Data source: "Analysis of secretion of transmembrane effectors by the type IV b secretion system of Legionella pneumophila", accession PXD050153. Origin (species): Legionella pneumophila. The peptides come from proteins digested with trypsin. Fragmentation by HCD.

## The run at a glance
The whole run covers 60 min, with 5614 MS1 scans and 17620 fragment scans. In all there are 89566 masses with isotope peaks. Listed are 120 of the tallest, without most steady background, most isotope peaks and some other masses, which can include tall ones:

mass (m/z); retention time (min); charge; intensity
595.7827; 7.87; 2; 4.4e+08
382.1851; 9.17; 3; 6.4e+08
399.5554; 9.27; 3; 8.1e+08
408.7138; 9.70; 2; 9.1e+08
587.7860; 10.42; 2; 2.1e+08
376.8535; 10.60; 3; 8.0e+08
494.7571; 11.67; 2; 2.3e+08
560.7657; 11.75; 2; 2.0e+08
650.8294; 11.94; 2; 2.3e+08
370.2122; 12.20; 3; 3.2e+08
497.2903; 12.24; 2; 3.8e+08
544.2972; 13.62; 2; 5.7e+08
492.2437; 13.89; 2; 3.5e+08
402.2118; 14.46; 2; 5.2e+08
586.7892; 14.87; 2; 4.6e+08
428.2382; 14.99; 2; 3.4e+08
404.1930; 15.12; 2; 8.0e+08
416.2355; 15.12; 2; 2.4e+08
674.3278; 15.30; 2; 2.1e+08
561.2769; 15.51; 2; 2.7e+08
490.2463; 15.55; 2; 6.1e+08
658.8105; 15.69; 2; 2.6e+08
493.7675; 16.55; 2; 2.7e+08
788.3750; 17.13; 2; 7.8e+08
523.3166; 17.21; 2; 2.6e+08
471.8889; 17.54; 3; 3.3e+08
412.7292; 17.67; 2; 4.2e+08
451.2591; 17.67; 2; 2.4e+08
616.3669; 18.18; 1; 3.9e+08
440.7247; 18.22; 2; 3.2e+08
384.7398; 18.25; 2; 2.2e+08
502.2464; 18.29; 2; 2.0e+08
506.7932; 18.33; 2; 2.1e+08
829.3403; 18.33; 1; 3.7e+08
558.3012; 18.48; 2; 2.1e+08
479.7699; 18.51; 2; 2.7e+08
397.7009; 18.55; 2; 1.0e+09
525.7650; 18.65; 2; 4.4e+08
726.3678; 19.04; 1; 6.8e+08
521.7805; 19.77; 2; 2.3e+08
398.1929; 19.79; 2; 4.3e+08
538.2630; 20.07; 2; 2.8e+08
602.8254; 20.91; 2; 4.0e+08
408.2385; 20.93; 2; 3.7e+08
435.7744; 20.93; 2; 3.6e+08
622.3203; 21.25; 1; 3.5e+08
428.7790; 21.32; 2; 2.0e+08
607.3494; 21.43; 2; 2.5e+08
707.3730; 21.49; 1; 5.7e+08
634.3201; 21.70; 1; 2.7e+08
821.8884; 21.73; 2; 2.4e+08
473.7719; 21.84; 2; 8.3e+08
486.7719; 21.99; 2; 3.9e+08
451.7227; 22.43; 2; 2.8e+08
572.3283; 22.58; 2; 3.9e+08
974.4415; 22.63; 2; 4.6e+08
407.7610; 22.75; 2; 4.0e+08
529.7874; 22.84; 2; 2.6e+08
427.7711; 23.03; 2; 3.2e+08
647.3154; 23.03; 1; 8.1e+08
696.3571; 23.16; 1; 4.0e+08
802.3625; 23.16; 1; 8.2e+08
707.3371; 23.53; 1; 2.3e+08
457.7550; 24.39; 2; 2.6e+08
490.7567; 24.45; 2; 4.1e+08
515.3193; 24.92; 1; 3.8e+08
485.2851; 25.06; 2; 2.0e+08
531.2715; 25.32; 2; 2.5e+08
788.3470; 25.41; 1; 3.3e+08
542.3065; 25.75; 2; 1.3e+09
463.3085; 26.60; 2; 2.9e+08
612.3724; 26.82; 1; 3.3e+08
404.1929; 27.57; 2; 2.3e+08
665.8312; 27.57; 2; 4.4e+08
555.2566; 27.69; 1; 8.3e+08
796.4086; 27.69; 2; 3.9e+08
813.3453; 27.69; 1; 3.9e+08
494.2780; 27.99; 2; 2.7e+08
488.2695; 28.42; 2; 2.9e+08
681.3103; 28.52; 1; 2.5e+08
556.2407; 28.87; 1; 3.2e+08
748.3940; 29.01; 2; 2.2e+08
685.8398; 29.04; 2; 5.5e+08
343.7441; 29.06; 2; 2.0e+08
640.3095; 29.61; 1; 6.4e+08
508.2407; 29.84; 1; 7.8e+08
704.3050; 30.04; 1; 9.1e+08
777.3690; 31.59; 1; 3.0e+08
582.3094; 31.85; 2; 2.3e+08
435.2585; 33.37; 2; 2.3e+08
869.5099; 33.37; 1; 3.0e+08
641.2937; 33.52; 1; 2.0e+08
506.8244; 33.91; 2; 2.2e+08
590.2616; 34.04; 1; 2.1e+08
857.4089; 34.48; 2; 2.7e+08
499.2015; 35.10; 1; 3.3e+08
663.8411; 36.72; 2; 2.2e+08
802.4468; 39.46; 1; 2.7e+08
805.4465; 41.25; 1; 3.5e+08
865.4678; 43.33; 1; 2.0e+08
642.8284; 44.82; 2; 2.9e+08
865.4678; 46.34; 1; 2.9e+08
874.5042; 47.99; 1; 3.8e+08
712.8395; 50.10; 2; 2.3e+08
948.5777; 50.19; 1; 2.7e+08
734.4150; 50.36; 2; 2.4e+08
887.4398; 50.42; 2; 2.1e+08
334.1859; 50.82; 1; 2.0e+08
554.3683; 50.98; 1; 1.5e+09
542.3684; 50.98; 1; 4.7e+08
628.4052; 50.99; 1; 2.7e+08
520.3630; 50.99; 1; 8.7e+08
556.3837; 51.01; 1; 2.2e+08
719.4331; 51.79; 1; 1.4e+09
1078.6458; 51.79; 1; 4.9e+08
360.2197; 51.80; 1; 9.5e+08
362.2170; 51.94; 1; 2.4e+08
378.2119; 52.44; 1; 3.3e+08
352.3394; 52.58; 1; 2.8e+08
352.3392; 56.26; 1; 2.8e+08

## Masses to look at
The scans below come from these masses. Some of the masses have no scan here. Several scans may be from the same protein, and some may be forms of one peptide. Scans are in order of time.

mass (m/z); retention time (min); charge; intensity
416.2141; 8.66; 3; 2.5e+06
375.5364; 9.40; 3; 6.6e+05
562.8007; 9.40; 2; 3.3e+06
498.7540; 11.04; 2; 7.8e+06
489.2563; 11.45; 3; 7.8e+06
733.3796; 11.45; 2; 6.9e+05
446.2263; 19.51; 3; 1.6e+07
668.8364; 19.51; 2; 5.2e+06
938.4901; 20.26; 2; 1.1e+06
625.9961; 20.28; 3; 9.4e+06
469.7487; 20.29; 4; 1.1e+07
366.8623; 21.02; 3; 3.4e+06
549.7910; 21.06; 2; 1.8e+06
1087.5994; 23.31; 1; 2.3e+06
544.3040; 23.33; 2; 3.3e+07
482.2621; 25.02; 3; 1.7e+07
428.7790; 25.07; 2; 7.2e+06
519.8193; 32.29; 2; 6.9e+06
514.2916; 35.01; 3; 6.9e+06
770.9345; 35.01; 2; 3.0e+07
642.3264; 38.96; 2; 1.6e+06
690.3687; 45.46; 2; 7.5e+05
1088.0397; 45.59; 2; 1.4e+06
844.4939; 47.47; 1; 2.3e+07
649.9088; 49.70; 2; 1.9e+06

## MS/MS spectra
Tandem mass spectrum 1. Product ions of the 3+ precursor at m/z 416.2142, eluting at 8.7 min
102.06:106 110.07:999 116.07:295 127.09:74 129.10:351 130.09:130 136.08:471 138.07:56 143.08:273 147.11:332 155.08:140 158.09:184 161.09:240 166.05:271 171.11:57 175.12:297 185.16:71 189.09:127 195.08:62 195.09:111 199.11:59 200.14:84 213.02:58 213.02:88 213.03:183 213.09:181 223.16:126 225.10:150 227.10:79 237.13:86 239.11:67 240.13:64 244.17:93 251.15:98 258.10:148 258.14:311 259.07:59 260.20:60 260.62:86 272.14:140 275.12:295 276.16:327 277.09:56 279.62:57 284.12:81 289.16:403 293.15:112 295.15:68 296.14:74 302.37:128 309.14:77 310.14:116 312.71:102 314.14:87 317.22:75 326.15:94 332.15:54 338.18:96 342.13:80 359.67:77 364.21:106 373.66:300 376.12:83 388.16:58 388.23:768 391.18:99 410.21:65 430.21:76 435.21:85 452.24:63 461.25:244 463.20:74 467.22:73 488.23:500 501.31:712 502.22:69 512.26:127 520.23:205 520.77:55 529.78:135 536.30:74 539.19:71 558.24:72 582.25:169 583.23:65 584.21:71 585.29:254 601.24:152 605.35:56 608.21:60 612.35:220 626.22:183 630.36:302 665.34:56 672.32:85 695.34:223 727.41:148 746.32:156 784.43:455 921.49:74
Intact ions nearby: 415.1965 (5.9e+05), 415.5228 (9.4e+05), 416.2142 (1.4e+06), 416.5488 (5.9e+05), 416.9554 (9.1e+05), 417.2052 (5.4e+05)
Proposed peptides:
1. STHHGPELVNR [firm, 99%]
Protein: ABC transporter ATP-binding protein (JBJ86_06850, A0AAN5PIT4)
Fragment ions: 102.06 -> E immonium; 110.07 -> H immonium; 127.09 -> GP-CO internal; 155.08 -> GP internal; 158.09 -> y1-NH3; 161.09 -> a2; 175.12 -> y1; 189.09 -> b2; 195.09 -> HG internal; 199.11 -> PE-CO internal; 227.10 -> PE internal; 239.11 -> TH internal; 260.62 -> b5 2+; 272.14 -> y2-NH3; 275.12 -> HH internal; 284.12 -> GPE internal; 289.16 -> y2; 309.14 -> b6 2+; 326.15 -> b3; 332.15 -> HHG internal; 364.21 -> y6 2+; 373.66 -> b7 2+; 388.23 -> y3; 410.21 -> precursor-H2O 3+; 430.21 -> b8 2+; 435.21 -> a4; 452.24 -> y8-H2O 2+; 461.25 -> y8 2+; 463.20 -> b4; 501.31 -> y4; 502.22 -> b5-H2O; 520.23 -> b5; 520.77 -> y9-H2O 2+; 529.78 -> y9 2+; 612.35 -> y5-H2O; 630.36 -> y5; 727.41 -> y6; 746.32 -> b7; 784.43 -> y7; 921.49 -> y8

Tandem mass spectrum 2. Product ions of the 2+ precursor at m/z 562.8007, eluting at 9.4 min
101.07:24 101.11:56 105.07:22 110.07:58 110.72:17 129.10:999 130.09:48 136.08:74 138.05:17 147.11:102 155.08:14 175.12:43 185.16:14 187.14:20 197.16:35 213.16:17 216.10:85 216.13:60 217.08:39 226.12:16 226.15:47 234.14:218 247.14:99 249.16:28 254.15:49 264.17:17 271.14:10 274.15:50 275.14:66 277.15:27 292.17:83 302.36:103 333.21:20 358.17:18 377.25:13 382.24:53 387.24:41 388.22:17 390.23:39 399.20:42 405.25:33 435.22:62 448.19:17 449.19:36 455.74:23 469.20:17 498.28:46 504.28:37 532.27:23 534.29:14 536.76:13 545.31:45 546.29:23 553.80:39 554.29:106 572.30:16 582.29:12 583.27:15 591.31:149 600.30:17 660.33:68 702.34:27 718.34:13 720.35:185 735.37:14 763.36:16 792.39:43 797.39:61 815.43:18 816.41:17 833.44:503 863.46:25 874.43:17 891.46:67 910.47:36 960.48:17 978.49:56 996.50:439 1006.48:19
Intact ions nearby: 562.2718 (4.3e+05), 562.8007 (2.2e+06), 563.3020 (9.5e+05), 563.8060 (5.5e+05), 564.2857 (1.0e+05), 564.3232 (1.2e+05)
Proposed peptides:
1. KYLESNGVSK [firm, 99%]
Protein: Large ribosomal subunit protein uL24 (rplX, Q5ZYN2)
Fragment ions: 101.11 -> a1; 129.10 -> y1-H2O; 130.09 -> y1-NH3; 136.08 -> Y immonium; 147.11 -> y1; 216.13 -> y2-H2O; 217.08 -> ES internal; 234.14 -> y2; 249.16 -> YL-CO internal; 264.17 -> a2; 271.14 -> NGV internal; 274.15 -> b2-H2O; 275.14 -> b2-NH3; 277.15 -> YL internal; 292.17 -> b2; 333.21 -> y3; 358.17 -> SNGV internal; 377.25 -> a3; 387.24 -> b3-H2O; 388.22 -> b3-NH3; 390.23 -> y4; 405.25 -> b3; 504.28 -> y5; 534.29 -> b4; 553.80 -> precursor-H2O 2+; 554.29 -> precursor-NH3 2+; 591.31 -> y6; 702.34 -> y7-H2O; 718.34 -> b6-NH3; 720.35 -> y7; 735.37 -> b6; 792.39 -> b7; 815.43 -> y8-H2O; 816.41 -> y8-NH3; 833.44 -> y8; 863.46 -> a8; 874.43 -> b8-NH3; 891.46 -> b8; 960.48 -> b9-H2O; 978.49 -> b9; 996.50 -> y9

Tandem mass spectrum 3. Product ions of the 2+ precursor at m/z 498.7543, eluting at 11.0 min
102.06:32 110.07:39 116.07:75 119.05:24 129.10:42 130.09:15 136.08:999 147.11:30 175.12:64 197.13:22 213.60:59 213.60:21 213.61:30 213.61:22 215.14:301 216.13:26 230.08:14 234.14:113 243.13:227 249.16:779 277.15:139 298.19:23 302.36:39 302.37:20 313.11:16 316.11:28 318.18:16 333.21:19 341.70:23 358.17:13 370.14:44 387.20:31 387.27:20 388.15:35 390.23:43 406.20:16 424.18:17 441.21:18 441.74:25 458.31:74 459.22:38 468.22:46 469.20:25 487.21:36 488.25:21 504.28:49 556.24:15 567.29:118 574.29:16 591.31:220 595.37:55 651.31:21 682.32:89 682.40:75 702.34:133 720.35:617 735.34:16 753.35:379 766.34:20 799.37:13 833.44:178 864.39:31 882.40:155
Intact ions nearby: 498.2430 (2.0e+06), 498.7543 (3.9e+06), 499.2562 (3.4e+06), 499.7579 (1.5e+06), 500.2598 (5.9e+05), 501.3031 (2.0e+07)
Compared with scan 2, the neutral mass is about 128.09 Da lighter. The peaks in common include that scan's y1, y2, y3, y4, y5, y6, y7 and y8. Moved by the same mass: that scan's b3 to 277.15 (b2 here), b4 to 406.20 (b3 here).
Proposed peptides:
1. YLESNGVSK [firm, 99%]
Protein: Large ribosomal subunit protein uL24 (rplX, Q5ZYN2)
Fragment ions: 102.06 -> E immonium; 129.10 -> y1-H2O; 130.09 -> y1-NH3; 136.08 -> Y immonium; 147.11 -> y1; 215.14 -> LE-CO internal; 216.13 -> y2-H2O; 234.14 -> y2; 243.13 -> LE internal; 249.16 -> a2; 277.15 -> b2; 333.21 -> y3; 358.17 -> SNGV internal; 388.15 -> ESNG internal; 390.23 -> y4; 406.20 -> b3; 504.28 -> y5; 591.31 -> y6; 702.34 -> y7-H2O; 720.35 -> y7; 833.44 -> y8

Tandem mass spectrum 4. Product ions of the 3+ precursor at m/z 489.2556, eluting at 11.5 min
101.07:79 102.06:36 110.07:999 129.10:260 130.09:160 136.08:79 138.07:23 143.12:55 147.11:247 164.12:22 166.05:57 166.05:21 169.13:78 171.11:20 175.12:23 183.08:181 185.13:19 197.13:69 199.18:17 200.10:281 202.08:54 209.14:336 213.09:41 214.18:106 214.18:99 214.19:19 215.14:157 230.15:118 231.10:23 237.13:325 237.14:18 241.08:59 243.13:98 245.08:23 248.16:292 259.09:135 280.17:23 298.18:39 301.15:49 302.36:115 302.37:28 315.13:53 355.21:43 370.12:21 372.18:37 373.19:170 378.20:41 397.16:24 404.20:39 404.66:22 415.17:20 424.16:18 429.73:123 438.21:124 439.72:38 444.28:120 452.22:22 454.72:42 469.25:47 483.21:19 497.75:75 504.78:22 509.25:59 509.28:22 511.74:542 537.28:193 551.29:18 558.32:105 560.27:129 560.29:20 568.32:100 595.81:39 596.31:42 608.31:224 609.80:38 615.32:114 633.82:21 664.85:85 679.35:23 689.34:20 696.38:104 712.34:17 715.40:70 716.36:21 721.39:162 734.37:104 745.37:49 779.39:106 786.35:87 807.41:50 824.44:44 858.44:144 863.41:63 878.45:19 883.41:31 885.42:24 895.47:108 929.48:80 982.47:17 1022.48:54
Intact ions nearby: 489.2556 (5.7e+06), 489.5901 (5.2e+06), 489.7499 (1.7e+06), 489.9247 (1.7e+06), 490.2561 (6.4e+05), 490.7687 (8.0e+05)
Proposed peptides:
1. HVSNVAHYNPVTK [firm, 99%]
Protein: Large ribosomal subunit protein uL24 (rplX, Q5ZYN2)
Fragment ions: 110.07 -> H immonium; 129.10 -> y1-H2O; 130.09 -> y1-NH3; 136.08 -> Y immonium; 143.12 -> VA-CO internal; 147.11 -> y1; 169.13 -> PV-CO internal; 171.11 -> VA internal; 197.13 -> PV internal; 202.08 -> SN internal; 209.14 -> a2; 230.15 -> y2-H2O; 237.13 -> b2; 248.16 -> y2; 280.17 -> PVT-H2O internal; 298.18 -> PVT internal; 301.15 -> VSN internal; 373.19 -> b7 2+; 415.17 -> HYN internal; 429.73 -> y7 2+; 438.21 -> b4; 444.28 -> y4; 454.72 -> b8 2+; 509.28 -> a5; 511.74 -> b9 2+; 537.28 -> b5; 558.32 -> y5; 560.27 -> b10 2+; 608.31 -> b6; 609.80 -> b11 2+; 615.32 -> y11 2+; 664.85 -> y12 2+; 721.39 -> y6; 745.37 -> b7; 858.44 -> y7; 929.48 -> y8; 1022.48 -> b9

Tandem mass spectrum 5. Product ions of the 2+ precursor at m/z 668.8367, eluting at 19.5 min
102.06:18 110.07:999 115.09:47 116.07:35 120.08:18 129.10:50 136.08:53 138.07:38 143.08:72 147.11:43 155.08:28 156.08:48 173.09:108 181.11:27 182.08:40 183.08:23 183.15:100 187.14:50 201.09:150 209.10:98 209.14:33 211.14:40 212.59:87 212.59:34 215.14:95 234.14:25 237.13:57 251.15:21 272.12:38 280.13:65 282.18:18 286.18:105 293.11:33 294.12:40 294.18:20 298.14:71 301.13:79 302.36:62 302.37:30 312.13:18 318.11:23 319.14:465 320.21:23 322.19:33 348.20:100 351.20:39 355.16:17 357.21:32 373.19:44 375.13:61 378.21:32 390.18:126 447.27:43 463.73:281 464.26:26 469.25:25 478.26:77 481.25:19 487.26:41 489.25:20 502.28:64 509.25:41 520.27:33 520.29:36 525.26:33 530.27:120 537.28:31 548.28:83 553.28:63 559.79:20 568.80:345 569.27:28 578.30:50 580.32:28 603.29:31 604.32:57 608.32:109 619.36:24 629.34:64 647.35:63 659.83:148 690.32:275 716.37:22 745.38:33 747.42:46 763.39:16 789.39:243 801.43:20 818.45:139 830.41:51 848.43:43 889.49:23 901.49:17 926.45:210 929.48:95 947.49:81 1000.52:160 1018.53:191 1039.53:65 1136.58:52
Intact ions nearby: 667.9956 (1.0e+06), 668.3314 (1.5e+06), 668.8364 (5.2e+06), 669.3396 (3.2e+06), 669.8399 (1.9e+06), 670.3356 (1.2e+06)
Proposed peptides:
1. EAPLHVSNVAHY [firm, 99%]
Protein: Large ribosomal subunit protein uL24 (rplX, Q5ZYN2)
Fragment ions: 102.06 -> a1; 110.07 -> H immonium; 136.08 -> Y immonium; 173.09 -> a2; 181.11 -> AH-CO internal; 182.08 -> y1; 183.08 -> b2-H2O; 183.15 -> PL-CO internal; 201.09 -> b2; 209.10 -> AH internal; 209.14 -> HV-CO internal; 211.14 -> PL internal; 237.13 -> HV internal; 251.15 -> LH internal; 280.13 -> b3-H2O; 282.18 -> APL internal; 298.14 -> b3; 301.13 -> y2-H2O; 319.14 -> y2; 348.20 -> PLH internal; 390.18 -> y3; 447.27 -> PLHV internal; 463.73 -> y8 2+; 489.25 -> y4; 520.27 -> y9 2+; 520.29 -> a5; 530.27 -> b5-H2O; 548.28 -> b5; 559.79 -> y10-H2O 2+; 568.80 -> y10 2+; 578.30 -> b11 2+; 603.29 -> y5; 604.32 -> y11 2+; 619.36 -> a6; 629.34 -> b6-H2O; 647.35 -> b6; 659.83 -> precursor-H2O 2+; 690.32 -> y6; 716.37 -> b7-H2O; 789.39 -> y7; 830.41 -> b8-H2O; 848.43 -> b8; 926.45 -> y8; 929.48 -> b9-H2O; 947.49 -> b9; 1000.52 -> b10-H2O; 1018.53 -> b10; 1039.53 -> y9; 1136.58 -> y10

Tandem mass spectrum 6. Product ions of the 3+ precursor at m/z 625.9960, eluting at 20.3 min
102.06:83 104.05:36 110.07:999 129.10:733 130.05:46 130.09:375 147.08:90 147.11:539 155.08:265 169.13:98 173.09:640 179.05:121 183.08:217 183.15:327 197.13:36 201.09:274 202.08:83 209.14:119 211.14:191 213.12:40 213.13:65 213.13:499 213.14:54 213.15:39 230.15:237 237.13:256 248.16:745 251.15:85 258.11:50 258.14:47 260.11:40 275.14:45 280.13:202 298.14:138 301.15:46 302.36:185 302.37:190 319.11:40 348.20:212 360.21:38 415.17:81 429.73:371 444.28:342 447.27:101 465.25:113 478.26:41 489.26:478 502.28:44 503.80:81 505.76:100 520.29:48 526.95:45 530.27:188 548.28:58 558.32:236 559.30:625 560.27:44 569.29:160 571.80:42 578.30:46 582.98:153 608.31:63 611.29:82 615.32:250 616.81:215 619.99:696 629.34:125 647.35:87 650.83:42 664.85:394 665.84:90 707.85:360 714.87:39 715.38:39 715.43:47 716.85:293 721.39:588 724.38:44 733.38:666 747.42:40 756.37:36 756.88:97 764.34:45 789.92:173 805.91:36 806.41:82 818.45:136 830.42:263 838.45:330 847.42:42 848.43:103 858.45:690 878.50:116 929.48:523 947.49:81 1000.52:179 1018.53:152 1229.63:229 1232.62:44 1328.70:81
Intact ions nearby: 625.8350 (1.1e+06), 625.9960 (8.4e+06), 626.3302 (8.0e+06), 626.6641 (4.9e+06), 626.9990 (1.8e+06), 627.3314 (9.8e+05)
Relative to scan 4, this peptide measures about 410.22 Da heavier. The peaks in common include that scan's y4, y5, y6, y7, y7 2+, y8, y11 2+ and y12 2+. Moved by the same mass, divided by the ion's charge: scan 4's b2 to 647.35 (b6 here), b4 to 848.43 (b8 here), b5 to 947.49 (b9 here), b6 to 1018.53 (b10 here), b7 2+ to 578.30 (b11 2+ here).
Proposed peptides:
1. EAPLHVSNVAHYNPVTK [firm, 99%]
Protein: Large ribosomal subunit protein uL24 (rplX, Q5ZYN2)
Fragment ions: 102.06 -> a1; 110.07 -> H immonium; 129.10 -> y1-H2O; 130.09 -> y1-NH3; 147.11 -> y1; 169.13 -> PV-CO internal; 173.09 -> a2; 183.08 -> b2-H2O; 183.15 -> PL-CO internal; 197.13 -> PV internal; 201.09 -> b2; 202.08 -> SN internal; 209.14 -> HV-CO internal; 211.14 -> PL internal; 230.15 -> y2-H2O; 237.13 -> HV internal; 248.16 -> y2; 251.15 -> LH internal; 280.13 -> b3-H2O; 298.14 -> b3; 301.15 -> VSN internal; 348.20 -> PLH internal; 415.17 -> HYN internal; 429.73 -> y7 2+; 444.28 -> y4; 447.27 -> PLHV internal; 465.25 -> y8 2+; 520.29 -> a5; 526.95 -> y14 3+; 530.27 -> b5-H2O; 548.28 -> b5; 558.32 -> y5; 559.30 -> y15 3+; 569.29 -> b11-H2O 2+; 571.80 -> y10 2+; 578.30 -> b11 2+; 582.98 -> y16 3+; 615.32 -> y11 2+; 619.99 -> precursor-H2O 3+; 629.34 -> b6-H2O; 647.35 -> b6; 650.83 -> b12-H2O 2+; 664.85 -> y12 2+; 707.85 -> b13-H2O 2+; 716.85 -> b13 2+; 721.39 -> y6; 724.38 -> y13-H2O 2+; 733.38 -> y13 2+; 756.37 -> b14-H2O 2+; 789.92 -> y14 2+; 805.91 -> b15-H2O 2+; 830.42 -> b8-H2O; 838.45 -> y15 2+; 848.43 -> b8; 858.45 -> y7; 929.48 -> y8; 947.49 -> b9; 1000.52 -> b10-H2O; 1018.53 -> b10; 1229.63 -> y11; 1328.70 -> y12

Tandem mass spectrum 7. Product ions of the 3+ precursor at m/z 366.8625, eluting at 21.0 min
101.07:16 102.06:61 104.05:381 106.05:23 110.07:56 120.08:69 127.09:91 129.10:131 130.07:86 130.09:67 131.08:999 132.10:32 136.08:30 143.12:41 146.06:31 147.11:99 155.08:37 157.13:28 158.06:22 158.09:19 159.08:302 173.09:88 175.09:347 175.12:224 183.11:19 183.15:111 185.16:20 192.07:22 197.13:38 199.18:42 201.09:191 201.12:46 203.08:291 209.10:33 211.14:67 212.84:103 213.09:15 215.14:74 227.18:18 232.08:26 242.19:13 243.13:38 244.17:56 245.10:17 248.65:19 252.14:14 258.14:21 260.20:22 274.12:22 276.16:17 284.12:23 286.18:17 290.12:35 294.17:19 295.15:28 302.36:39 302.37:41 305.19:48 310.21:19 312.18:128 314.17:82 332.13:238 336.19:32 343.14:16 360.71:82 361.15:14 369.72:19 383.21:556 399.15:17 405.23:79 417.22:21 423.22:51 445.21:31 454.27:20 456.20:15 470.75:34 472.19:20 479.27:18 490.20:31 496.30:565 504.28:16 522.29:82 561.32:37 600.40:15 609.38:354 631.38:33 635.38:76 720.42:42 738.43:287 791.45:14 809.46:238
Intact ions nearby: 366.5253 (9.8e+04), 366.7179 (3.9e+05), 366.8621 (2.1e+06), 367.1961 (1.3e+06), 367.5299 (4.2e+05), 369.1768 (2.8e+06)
Proposed peptides:
1. SAMAEIIAHR [firm, 99%]
Protein: Integral membrane protein (PIN domain superfamily) (JBJ86_12570, A0AAP3HFD0)
Fragment ions: 102.06 -> E immonium; 104.05 -> M immonium; 110.07 -> H immonium; 131.08 -> a2; 158.09 -> y1-NH3; 159.08 -> b2; 173.09 -> AE-CO internal; 175.09 -> AM-CO internal; 175.12 -> y1; 199.18 -> II-CO internal; 201.09 -> AE internal; 203.08 -> AM internal; 209.10 -> AH internal; 215.14 -> EI-CO internal; 227.18 -> II internal; 243.13 -> EI internal; 248.65 -> y4 2+; 274.12 -> AMA internal; 290.12 -> b3; 294.17 -> y2-H2O; 295.15 -> y2-NH3; 305.19 -> y5 2+; 312.18 -> y2; 314.17 -> y8 3+; 332.13 -> MAE internal; 343.14 -> b4-H2O; 360.71 -> y6-H2O 2+; 361.15 -> b4; 369.72 -> y6 2+; 383.21 -> y3; 405.23 -> y7 2+; 445.21 -> MAEI internal; 470.75 -> y8 2+; 472.19 -> b5-H2O; 479.27 -> y4-NH3; 490.20 -> b5; 496.30 -> y4; 609.38 -> y5; 720.42 -> y6-H2O; 738.43 -> y6; 791.45 -> y7-H2O; 809.46 -> y7

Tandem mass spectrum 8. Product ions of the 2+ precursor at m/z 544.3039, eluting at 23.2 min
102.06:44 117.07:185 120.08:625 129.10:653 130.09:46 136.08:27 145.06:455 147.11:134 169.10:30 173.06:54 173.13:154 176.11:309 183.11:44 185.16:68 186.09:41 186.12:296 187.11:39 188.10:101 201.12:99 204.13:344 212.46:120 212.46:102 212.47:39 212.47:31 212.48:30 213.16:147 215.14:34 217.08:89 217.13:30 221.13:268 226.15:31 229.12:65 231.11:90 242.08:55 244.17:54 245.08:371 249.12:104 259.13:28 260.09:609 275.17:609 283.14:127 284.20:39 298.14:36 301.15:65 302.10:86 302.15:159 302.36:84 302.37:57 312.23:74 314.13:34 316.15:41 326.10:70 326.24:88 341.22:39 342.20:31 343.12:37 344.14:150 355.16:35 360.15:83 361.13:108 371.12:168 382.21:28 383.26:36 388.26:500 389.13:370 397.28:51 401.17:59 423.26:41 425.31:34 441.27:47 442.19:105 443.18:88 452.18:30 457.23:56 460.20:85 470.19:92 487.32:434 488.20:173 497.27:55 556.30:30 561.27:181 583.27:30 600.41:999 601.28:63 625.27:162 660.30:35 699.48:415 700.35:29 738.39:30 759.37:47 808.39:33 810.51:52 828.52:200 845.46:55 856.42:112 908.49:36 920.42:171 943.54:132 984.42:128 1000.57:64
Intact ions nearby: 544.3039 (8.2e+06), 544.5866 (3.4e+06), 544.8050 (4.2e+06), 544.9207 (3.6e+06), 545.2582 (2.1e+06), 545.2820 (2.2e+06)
Proposed peptides:
1. SGDEVIVIAGK [firm, 99%]
Protein: Large ribosomal subunit protein uL24 (rplX, Q5ZYN2)
Fragment ions: 102.06 -> E immonium; 117.07 -> a2; 129.10 -> y1-H2O; 130.09 -> y1-NH3; 145.06 -> b2; 147.11 -> y1; 173.06 -> GD internal; 185.16 -> VI-CO internal; 186.12 -> y2-H2O; 187.11 -> y2-NH3; 201.12 -> EV-CO internal; 204.13 -> y2; 213.16 -> VI internal; 217.08 -> DE-CO internal; 229.12 -> EV internal; 242.08 -> b3-H2O; 244.17 -> y5 2+; 245.08 -> DE internal; 260.09 -> b3; 275.17 -> y3; 284.20 -> VIA internal; 302.10 -> GDE internal; 312.23 -> VIV internal; 326.24 -> IVI internal; 341.22 -> VIAG internal; 342.20 -> EVI internal; 344.14 -> DEV internal; 361.13 -> a4; 371.12 -> b4-H2O; 388.26 -> y4; 389.13 -> b4; 397.28 -> IVIA internal; 401.17 -> GDEV internal; 425.31 -> VIVI internal; 441.27 -> EVIV internal; 457.23 -> DEVI internal; 460.20 -> a5; 470.19 -> b5-H2O; 487.32 -> y5; 488.20 -> b5; 583.27 -> b6-H2O; 600.41 -> y6; 601.28 -> b6; 699.48 -> y7; 700.35 -> b7; 810.51 -> y8-H2O; 828.52 -> y8; 943.54 -> y9; 1000.57 -> y10

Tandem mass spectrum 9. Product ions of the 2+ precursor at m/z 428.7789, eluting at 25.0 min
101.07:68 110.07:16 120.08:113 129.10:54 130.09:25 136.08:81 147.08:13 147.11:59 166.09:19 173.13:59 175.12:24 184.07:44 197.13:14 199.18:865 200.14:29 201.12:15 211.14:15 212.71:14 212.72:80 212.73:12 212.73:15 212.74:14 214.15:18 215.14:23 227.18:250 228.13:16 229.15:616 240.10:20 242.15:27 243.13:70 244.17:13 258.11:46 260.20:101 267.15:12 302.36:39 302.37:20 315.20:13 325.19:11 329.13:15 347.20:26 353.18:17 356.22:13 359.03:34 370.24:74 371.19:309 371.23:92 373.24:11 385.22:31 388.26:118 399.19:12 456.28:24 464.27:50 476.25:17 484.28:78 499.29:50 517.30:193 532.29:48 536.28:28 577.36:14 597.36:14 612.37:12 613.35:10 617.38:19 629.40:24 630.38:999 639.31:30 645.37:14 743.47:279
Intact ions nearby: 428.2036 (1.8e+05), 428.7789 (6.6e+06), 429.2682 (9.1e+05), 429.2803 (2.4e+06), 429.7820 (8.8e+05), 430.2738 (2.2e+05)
Proposed peptides:
1. IIIEQLK [firm, 99%]
Protein: ABC transporter ATP-binding protein (JBJ86_06850, A0AAN5PIT4)
Fragment ions: 101.07 -> Q immonium; 129.10 -> y1-H2O; 130.09 -> y1-NH3; 147.11 -> y1; 199.18 -> a2; 214.15 -> QL-CO internal; 215.14 -> IE-CO internal; 227.18 -> b2; 240.10 -> EQ-H2O internal; 242.15 -> QL internal; 243.13 -> IE internal; 258.11 -> EQ internal; 260.20 -> y2; 353.18 -> IEQ-H2O internal; 356.22 -> IIE internal; 370.24 -> y3-H2O; 371.19 -> IEQ internal; 371.23 -> y3-NH3; 388.26 -> y3; 484.28 -> IIEQ internal; 499.29 -> y4-H2O; 517.30 -> y4; 597.36 -> b5; 612.37 -> y5-H2O; 613.35 -> y5-NH3; 630.38 -> y5; 743.47 -> y6

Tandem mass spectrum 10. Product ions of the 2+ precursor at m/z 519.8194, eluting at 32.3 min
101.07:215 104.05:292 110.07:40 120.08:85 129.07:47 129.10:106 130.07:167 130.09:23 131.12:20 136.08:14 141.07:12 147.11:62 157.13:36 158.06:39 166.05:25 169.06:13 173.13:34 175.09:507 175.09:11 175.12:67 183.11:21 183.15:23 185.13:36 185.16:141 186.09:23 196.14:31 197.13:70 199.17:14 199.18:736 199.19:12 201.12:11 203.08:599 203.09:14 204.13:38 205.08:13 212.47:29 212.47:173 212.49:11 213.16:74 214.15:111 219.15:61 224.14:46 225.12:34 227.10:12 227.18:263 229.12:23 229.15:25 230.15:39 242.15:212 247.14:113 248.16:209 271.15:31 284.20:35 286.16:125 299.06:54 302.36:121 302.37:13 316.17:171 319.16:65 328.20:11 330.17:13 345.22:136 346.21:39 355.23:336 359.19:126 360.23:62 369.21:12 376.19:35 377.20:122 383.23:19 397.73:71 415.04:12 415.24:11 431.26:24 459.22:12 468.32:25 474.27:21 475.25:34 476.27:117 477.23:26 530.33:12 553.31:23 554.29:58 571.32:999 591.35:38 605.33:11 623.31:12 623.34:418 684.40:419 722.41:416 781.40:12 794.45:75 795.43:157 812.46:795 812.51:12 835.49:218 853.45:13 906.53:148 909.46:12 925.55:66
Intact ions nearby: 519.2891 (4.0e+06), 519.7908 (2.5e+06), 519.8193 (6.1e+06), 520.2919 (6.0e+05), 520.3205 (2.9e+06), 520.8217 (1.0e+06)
Proposed peptides:
1. IIQLPEGLR [firm, 99%]
Protein: ABC transporter ATP-binding protein (JBJ86_06850, A0AAN5PIT4)
Fragment ions: 101.07 -> Q immonium; 175.12 -> y1; 199.18 -> a2; 214.15 -> IQ-CO internal; 227.10 -> PE internal; 227.18 -> b2; 242.15 -> IQ internal; 286.16 -> y5 2+; 328.20 -> y3-NH3; 345.22 -> y3; 355.23 -> b3; 397.73 -> y7-H2O 2+; 468.32 -> b4; 474.27 -> y4; 553.31 -> y5-H2O; 554.29 -> y5-NH3; 571.32 -> y5; 684.40 -> y6; 794.45 -> y7-H2O; 795.43 -> y7-NH3; 812.46 -> y7; 925.55 -> y8
Likely interfering peptide: MAIVFVETK [z=2] - 147.11 -> y1; 203.08 -> b2; 248.16 -> y2; 316.17 -> b3; 377.20 -> y3; 415.24 -> b4; 476.27 -> y4; 623.34 -> y5; 722.41 -> y6; 835.49 -> y7; 906.53 -> y8

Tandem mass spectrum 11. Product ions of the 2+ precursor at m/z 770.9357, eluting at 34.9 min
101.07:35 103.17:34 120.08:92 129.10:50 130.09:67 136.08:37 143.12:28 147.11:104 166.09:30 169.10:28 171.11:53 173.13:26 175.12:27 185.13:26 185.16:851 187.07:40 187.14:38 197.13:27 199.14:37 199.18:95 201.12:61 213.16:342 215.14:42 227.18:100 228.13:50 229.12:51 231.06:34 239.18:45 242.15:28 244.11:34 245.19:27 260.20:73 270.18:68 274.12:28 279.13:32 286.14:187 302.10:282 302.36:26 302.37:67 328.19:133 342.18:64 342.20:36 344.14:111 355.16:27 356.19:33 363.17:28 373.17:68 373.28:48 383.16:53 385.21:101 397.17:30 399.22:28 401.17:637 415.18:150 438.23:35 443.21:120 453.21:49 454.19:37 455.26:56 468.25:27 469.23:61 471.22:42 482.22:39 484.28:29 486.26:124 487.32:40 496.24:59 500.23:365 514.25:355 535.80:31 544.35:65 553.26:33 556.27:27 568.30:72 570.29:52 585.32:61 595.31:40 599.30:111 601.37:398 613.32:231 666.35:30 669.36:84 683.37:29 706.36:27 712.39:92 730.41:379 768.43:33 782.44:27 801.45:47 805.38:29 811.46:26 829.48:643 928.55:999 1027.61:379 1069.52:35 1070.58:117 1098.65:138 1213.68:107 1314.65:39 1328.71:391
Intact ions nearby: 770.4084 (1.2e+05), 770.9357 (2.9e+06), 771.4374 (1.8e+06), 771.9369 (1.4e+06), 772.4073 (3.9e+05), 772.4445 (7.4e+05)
Proposed peptides:
1. VIDDAVVVEGGNLIK [firm, 99%]
Protein: Large ribosomal subunit protein uL24 (rplX, Q5ZYN2)
Fragment ions: 129.10 -> y1-H2O; 130.09 -> y1-NH3; 143.12 -> AV-CO internal; 147.11 -> y1; 171.11 -> AV internal; 185.16 -> a2; 187.07 -> DA internal; 199.14 -> VV internal; 199.18 -> LI-CO internal; 201.12 -> ID-CO internal; 213.16 -> b2; 227.18 -> LI internal; 228.13 -> NL internal; 229.12 -> ID internal; 231.06 -> DD internal; 260.20 -> y2; 270.18 -> AVV internal; 286.14 -> DAV internal; 302.10 -> DDA internal; 328.19 -> b3; 342.18 -> GGNL internal; 344.14 -> IDD internal; 373.28 -> y3; 385.21 -> DAVV internal; 401.17 -> DDAV internal; 415.18 -> IDDA internal; 443.21 -> b4; 486.26 -> a5; 487.32 -> y4; 496.24 -> b5-H2O; 514.25 -> b5; 544.35 -> y5; 585.32 -> a6; 595.31 -> b6-H2O; 601.37 -> y6; 613.32 -> b6; 712.39 -> b7; 730.41 -> y7; 811.46 -> b8; 829.48 -> y8; 928.55 -> y9; 1027.61 -> y10; 1098.65 -> y11; 1213.68 -> y12; 1328.71 -> y13

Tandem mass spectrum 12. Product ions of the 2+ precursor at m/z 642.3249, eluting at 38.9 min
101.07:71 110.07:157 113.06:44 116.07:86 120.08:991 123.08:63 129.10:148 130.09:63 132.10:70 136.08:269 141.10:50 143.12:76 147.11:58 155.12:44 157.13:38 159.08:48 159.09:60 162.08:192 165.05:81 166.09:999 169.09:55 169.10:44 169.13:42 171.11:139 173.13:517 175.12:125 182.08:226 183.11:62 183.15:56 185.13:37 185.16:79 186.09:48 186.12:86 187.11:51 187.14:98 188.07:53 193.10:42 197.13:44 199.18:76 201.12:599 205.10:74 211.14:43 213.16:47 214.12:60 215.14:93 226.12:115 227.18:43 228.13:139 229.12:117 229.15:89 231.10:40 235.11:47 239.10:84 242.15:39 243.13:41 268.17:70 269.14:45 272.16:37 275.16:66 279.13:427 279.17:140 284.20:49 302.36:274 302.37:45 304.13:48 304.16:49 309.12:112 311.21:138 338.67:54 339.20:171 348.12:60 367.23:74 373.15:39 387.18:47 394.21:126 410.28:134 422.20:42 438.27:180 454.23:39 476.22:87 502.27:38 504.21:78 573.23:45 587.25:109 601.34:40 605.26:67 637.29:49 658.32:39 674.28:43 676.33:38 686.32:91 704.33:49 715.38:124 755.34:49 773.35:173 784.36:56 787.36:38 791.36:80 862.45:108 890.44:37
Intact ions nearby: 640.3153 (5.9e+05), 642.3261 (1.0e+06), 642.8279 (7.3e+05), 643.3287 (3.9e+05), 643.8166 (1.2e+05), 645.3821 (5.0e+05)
Proposed peptides: unknown

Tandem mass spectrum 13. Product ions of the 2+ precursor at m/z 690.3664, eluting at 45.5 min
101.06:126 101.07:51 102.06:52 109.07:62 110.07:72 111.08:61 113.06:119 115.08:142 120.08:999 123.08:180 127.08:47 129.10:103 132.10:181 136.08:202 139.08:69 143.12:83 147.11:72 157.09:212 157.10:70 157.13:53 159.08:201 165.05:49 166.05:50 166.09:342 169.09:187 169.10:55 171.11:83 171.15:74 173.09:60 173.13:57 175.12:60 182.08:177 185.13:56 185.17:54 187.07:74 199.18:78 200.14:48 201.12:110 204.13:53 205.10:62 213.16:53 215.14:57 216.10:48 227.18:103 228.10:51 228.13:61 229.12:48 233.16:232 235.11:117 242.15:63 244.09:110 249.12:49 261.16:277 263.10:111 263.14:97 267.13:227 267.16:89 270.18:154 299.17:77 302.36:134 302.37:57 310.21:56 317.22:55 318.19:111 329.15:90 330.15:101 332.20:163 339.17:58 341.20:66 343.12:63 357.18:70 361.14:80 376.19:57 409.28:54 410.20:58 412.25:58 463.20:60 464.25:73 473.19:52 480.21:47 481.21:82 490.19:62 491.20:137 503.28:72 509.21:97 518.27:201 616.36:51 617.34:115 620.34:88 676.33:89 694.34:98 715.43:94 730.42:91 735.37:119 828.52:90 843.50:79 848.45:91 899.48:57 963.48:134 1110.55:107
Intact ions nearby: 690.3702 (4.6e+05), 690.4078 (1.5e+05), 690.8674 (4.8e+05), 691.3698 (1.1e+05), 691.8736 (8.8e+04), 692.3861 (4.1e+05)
Proposed peptides:
1. VGLFDIDGVM[Oxidation]LGK [firm, 99%]
Protein: Glutamine synthetase (I8Y58_002262, A0AAN5R5S3)
Fragment ions: 120.08 -> F immonium; 129.10 -> a2; 147.11 -> y1; 157.10 -> b2; 204.13 -> y2; 270.18 -> b3; 317.22 -> y3; 376.19 -> LFD internal; 464.25 -> y4; 620.34 -> y6; 735.37 -> y7; 848.45 -> y8; 899.48 -> y9-CH4SO; 963.48 -> y9; 1110.55 -> y10

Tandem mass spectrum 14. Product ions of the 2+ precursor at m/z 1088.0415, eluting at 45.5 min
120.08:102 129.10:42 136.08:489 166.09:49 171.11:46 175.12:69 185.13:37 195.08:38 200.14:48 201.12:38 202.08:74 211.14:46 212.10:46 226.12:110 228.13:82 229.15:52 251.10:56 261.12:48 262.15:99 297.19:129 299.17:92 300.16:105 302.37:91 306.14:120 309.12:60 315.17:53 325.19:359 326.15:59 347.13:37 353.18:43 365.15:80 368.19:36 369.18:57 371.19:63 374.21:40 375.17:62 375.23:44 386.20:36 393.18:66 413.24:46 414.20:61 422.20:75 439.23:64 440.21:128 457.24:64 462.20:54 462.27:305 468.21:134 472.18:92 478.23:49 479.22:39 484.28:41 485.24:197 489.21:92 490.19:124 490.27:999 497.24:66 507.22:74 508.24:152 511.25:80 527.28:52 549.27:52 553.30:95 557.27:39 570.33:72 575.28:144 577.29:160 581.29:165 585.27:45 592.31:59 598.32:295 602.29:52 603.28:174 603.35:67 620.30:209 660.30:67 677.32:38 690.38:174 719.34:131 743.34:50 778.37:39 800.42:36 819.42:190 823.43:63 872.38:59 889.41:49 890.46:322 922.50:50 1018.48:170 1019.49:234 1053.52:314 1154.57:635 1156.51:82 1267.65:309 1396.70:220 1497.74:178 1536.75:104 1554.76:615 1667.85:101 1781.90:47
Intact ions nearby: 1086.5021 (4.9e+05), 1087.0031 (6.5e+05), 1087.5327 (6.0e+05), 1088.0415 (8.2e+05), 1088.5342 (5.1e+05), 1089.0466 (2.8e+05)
Proposed peptides: none found

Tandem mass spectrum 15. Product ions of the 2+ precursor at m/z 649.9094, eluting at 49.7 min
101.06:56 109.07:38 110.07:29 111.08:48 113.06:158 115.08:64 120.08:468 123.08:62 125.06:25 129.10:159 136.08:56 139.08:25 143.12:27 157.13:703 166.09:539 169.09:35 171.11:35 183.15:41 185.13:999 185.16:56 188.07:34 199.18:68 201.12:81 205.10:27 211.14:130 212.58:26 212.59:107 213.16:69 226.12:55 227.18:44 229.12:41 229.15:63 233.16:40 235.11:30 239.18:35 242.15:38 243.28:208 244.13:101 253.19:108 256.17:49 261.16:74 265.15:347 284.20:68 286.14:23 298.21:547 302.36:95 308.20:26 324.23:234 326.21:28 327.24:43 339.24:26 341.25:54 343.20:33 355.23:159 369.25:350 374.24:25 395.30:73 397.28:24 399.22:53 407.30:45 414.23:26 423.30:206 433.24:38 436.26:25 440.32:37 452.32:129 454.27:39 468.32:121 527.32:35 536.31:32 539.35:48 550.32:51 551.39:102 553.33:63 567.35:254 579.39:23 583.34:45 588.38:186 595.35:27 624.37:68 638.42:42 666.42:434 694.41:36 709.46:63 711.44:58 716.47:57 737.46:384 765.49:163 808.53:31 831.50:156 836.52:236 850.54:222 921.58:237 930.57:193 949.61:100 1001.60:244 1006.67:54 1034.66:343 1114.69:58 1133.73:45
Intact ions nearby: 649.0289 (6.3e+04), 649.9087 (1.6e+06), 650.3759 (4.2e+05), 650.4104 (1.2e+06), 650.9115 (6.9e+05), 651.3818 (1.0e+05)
Proposed peptides:
1. ALIAVDKPLLVF [firm, 99%]
Protein: ABC transporter ATP-binding protein (JBJ86_06850, A0AAN5PIT4)
Fragment ions: 120.08 -> F immonium; 143.12 -> AV-CO internal; 157.13 -> a2; 166.09 -> y1; 171.11 -> AV internal; 183.15 -> PL-CO internal; 185.13 -> b2; 185.16 -> LV-CO internal; 199.18 -> LI-CO internal; 211.14 -> PL internal; 213.16 -> LV internal; 227.18 -> LI internal; 244.13 -> DK internal; 265.15 -> y2; 284.20 -> IAV internal; 286.14 -> AVD internal; 298.21 -> b3; 324.23 -> PLL internal; 339.24 -> KPL internal; 341.25 -> a4; 343.20 -> VDK internal; 369.25 -> b4; 397.28 -> LIAV internal; 399.22 -> IAVD internal; 414.23 -> AVDK internal; 423.30 -> PLLV internal; 440.32 -> a5; 452.32 -> KPLL internal; 454.27 -> DKPL internal; 468.32 -> b5; 583.34 -> b6; 588.38 -> y5; 694.41 -> b7-NH3; 711.44 -> b7; 716.47 -> y6; 831.50 -> y7; 921.58 -> b9; 930.57 -> y8; 1001.60 -> y9; 1006.67 -> a10; 1034.66 -> b10; 1114.69 -> y10; 1133.73 -> b11

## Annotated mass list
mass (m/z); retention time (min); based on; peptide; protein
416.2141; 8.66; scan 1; STHHGPELVNR; ABC transporter ATP-binding protein (A0AAN5PIT4)
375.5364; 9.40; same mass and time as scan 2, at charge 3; KYLESNGVSK; rplX
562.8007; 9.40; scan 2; KYLESNGVSK; rplX
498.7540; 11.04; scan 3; YLESNGVSK; rplX
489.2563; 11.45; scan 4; HVSNVAHYNPVTK; rplX
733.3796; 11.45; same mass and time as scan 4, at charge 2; HVSNVAHYNPVTK; rplX
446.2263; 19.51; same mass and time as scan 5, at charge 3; EAPLHVSNVAHY; rplX
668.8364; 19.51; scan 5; EAPLHVSNVAHY; rplX
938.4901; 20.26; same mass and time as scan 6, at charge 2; EAPLHVSNVAHYNPVTK; rplX
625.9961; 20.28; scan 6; EAPLHVSNVAHYNPVTK; rplX
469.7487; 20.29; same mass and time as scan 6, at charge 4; EAPLHVSNVAHYNPVTK; rplX
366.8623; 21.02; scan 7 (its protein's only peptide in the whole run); SAMAEIIAHR; Integral membrane protein (PIN domain superfamily) (A0AAP3HFD0) (rests on one peptide)
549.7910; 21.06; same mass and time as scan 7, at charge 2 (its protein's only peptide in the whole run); SAMAEIIAHR; Integral membrane protein (PIN domain superfamily) (A0AAP3HFD0) (rests on one peptide)
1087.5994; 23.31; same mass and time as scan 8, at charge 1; SGDEVIVIAGK; rplX
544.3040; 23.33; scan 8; SGDEVIVIAGK; rplX
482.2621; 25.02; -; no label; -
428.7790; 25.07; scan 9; IIIEQLK; ABC transporter ATP-binding protein (A0AAN5PIT4)
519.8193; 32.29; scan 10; IIQLPEGLR; ABC transporter ATP-binding protein (A0AAN5PIT4)
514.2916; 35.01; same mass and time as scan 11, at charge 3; VIDDAVVVEGGNLIK; rplX
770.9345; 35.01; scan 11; VIDDAVVVEGGNLIK; rplX
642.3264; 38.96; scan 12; no label; -
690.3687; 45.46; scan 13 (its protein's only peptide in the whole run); VGLFDIDGVM[Oxidation]LGK; Glutamine synthetase (A0AAN5R5S3) (rests on one peptide)
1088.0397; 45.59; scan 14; no label; -
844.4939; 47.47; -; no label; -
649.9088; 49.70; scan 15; ALIAVDKPLLVF; ABC transporter ATP-binding protein (A0AAN5PIT4)

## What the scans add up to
- Scans 1, 9, 10 and 15: 4 peptides of ABC transporter ATP-binding protein (JBJ86_06850, A0AAN5PIT4). These scans cover residues 108-118, 344-355, 427-433 and 441-449 of its 529 residues.
- Scans 2, 3, 4, 5, 6, 8 and 11: 7 peptides of Large ribosomal subunit protein uL24 (rplX, Q5ZYN2). These scans cover residues 6-16, 27-41, 61-77 and 85-94 of its 109 residues.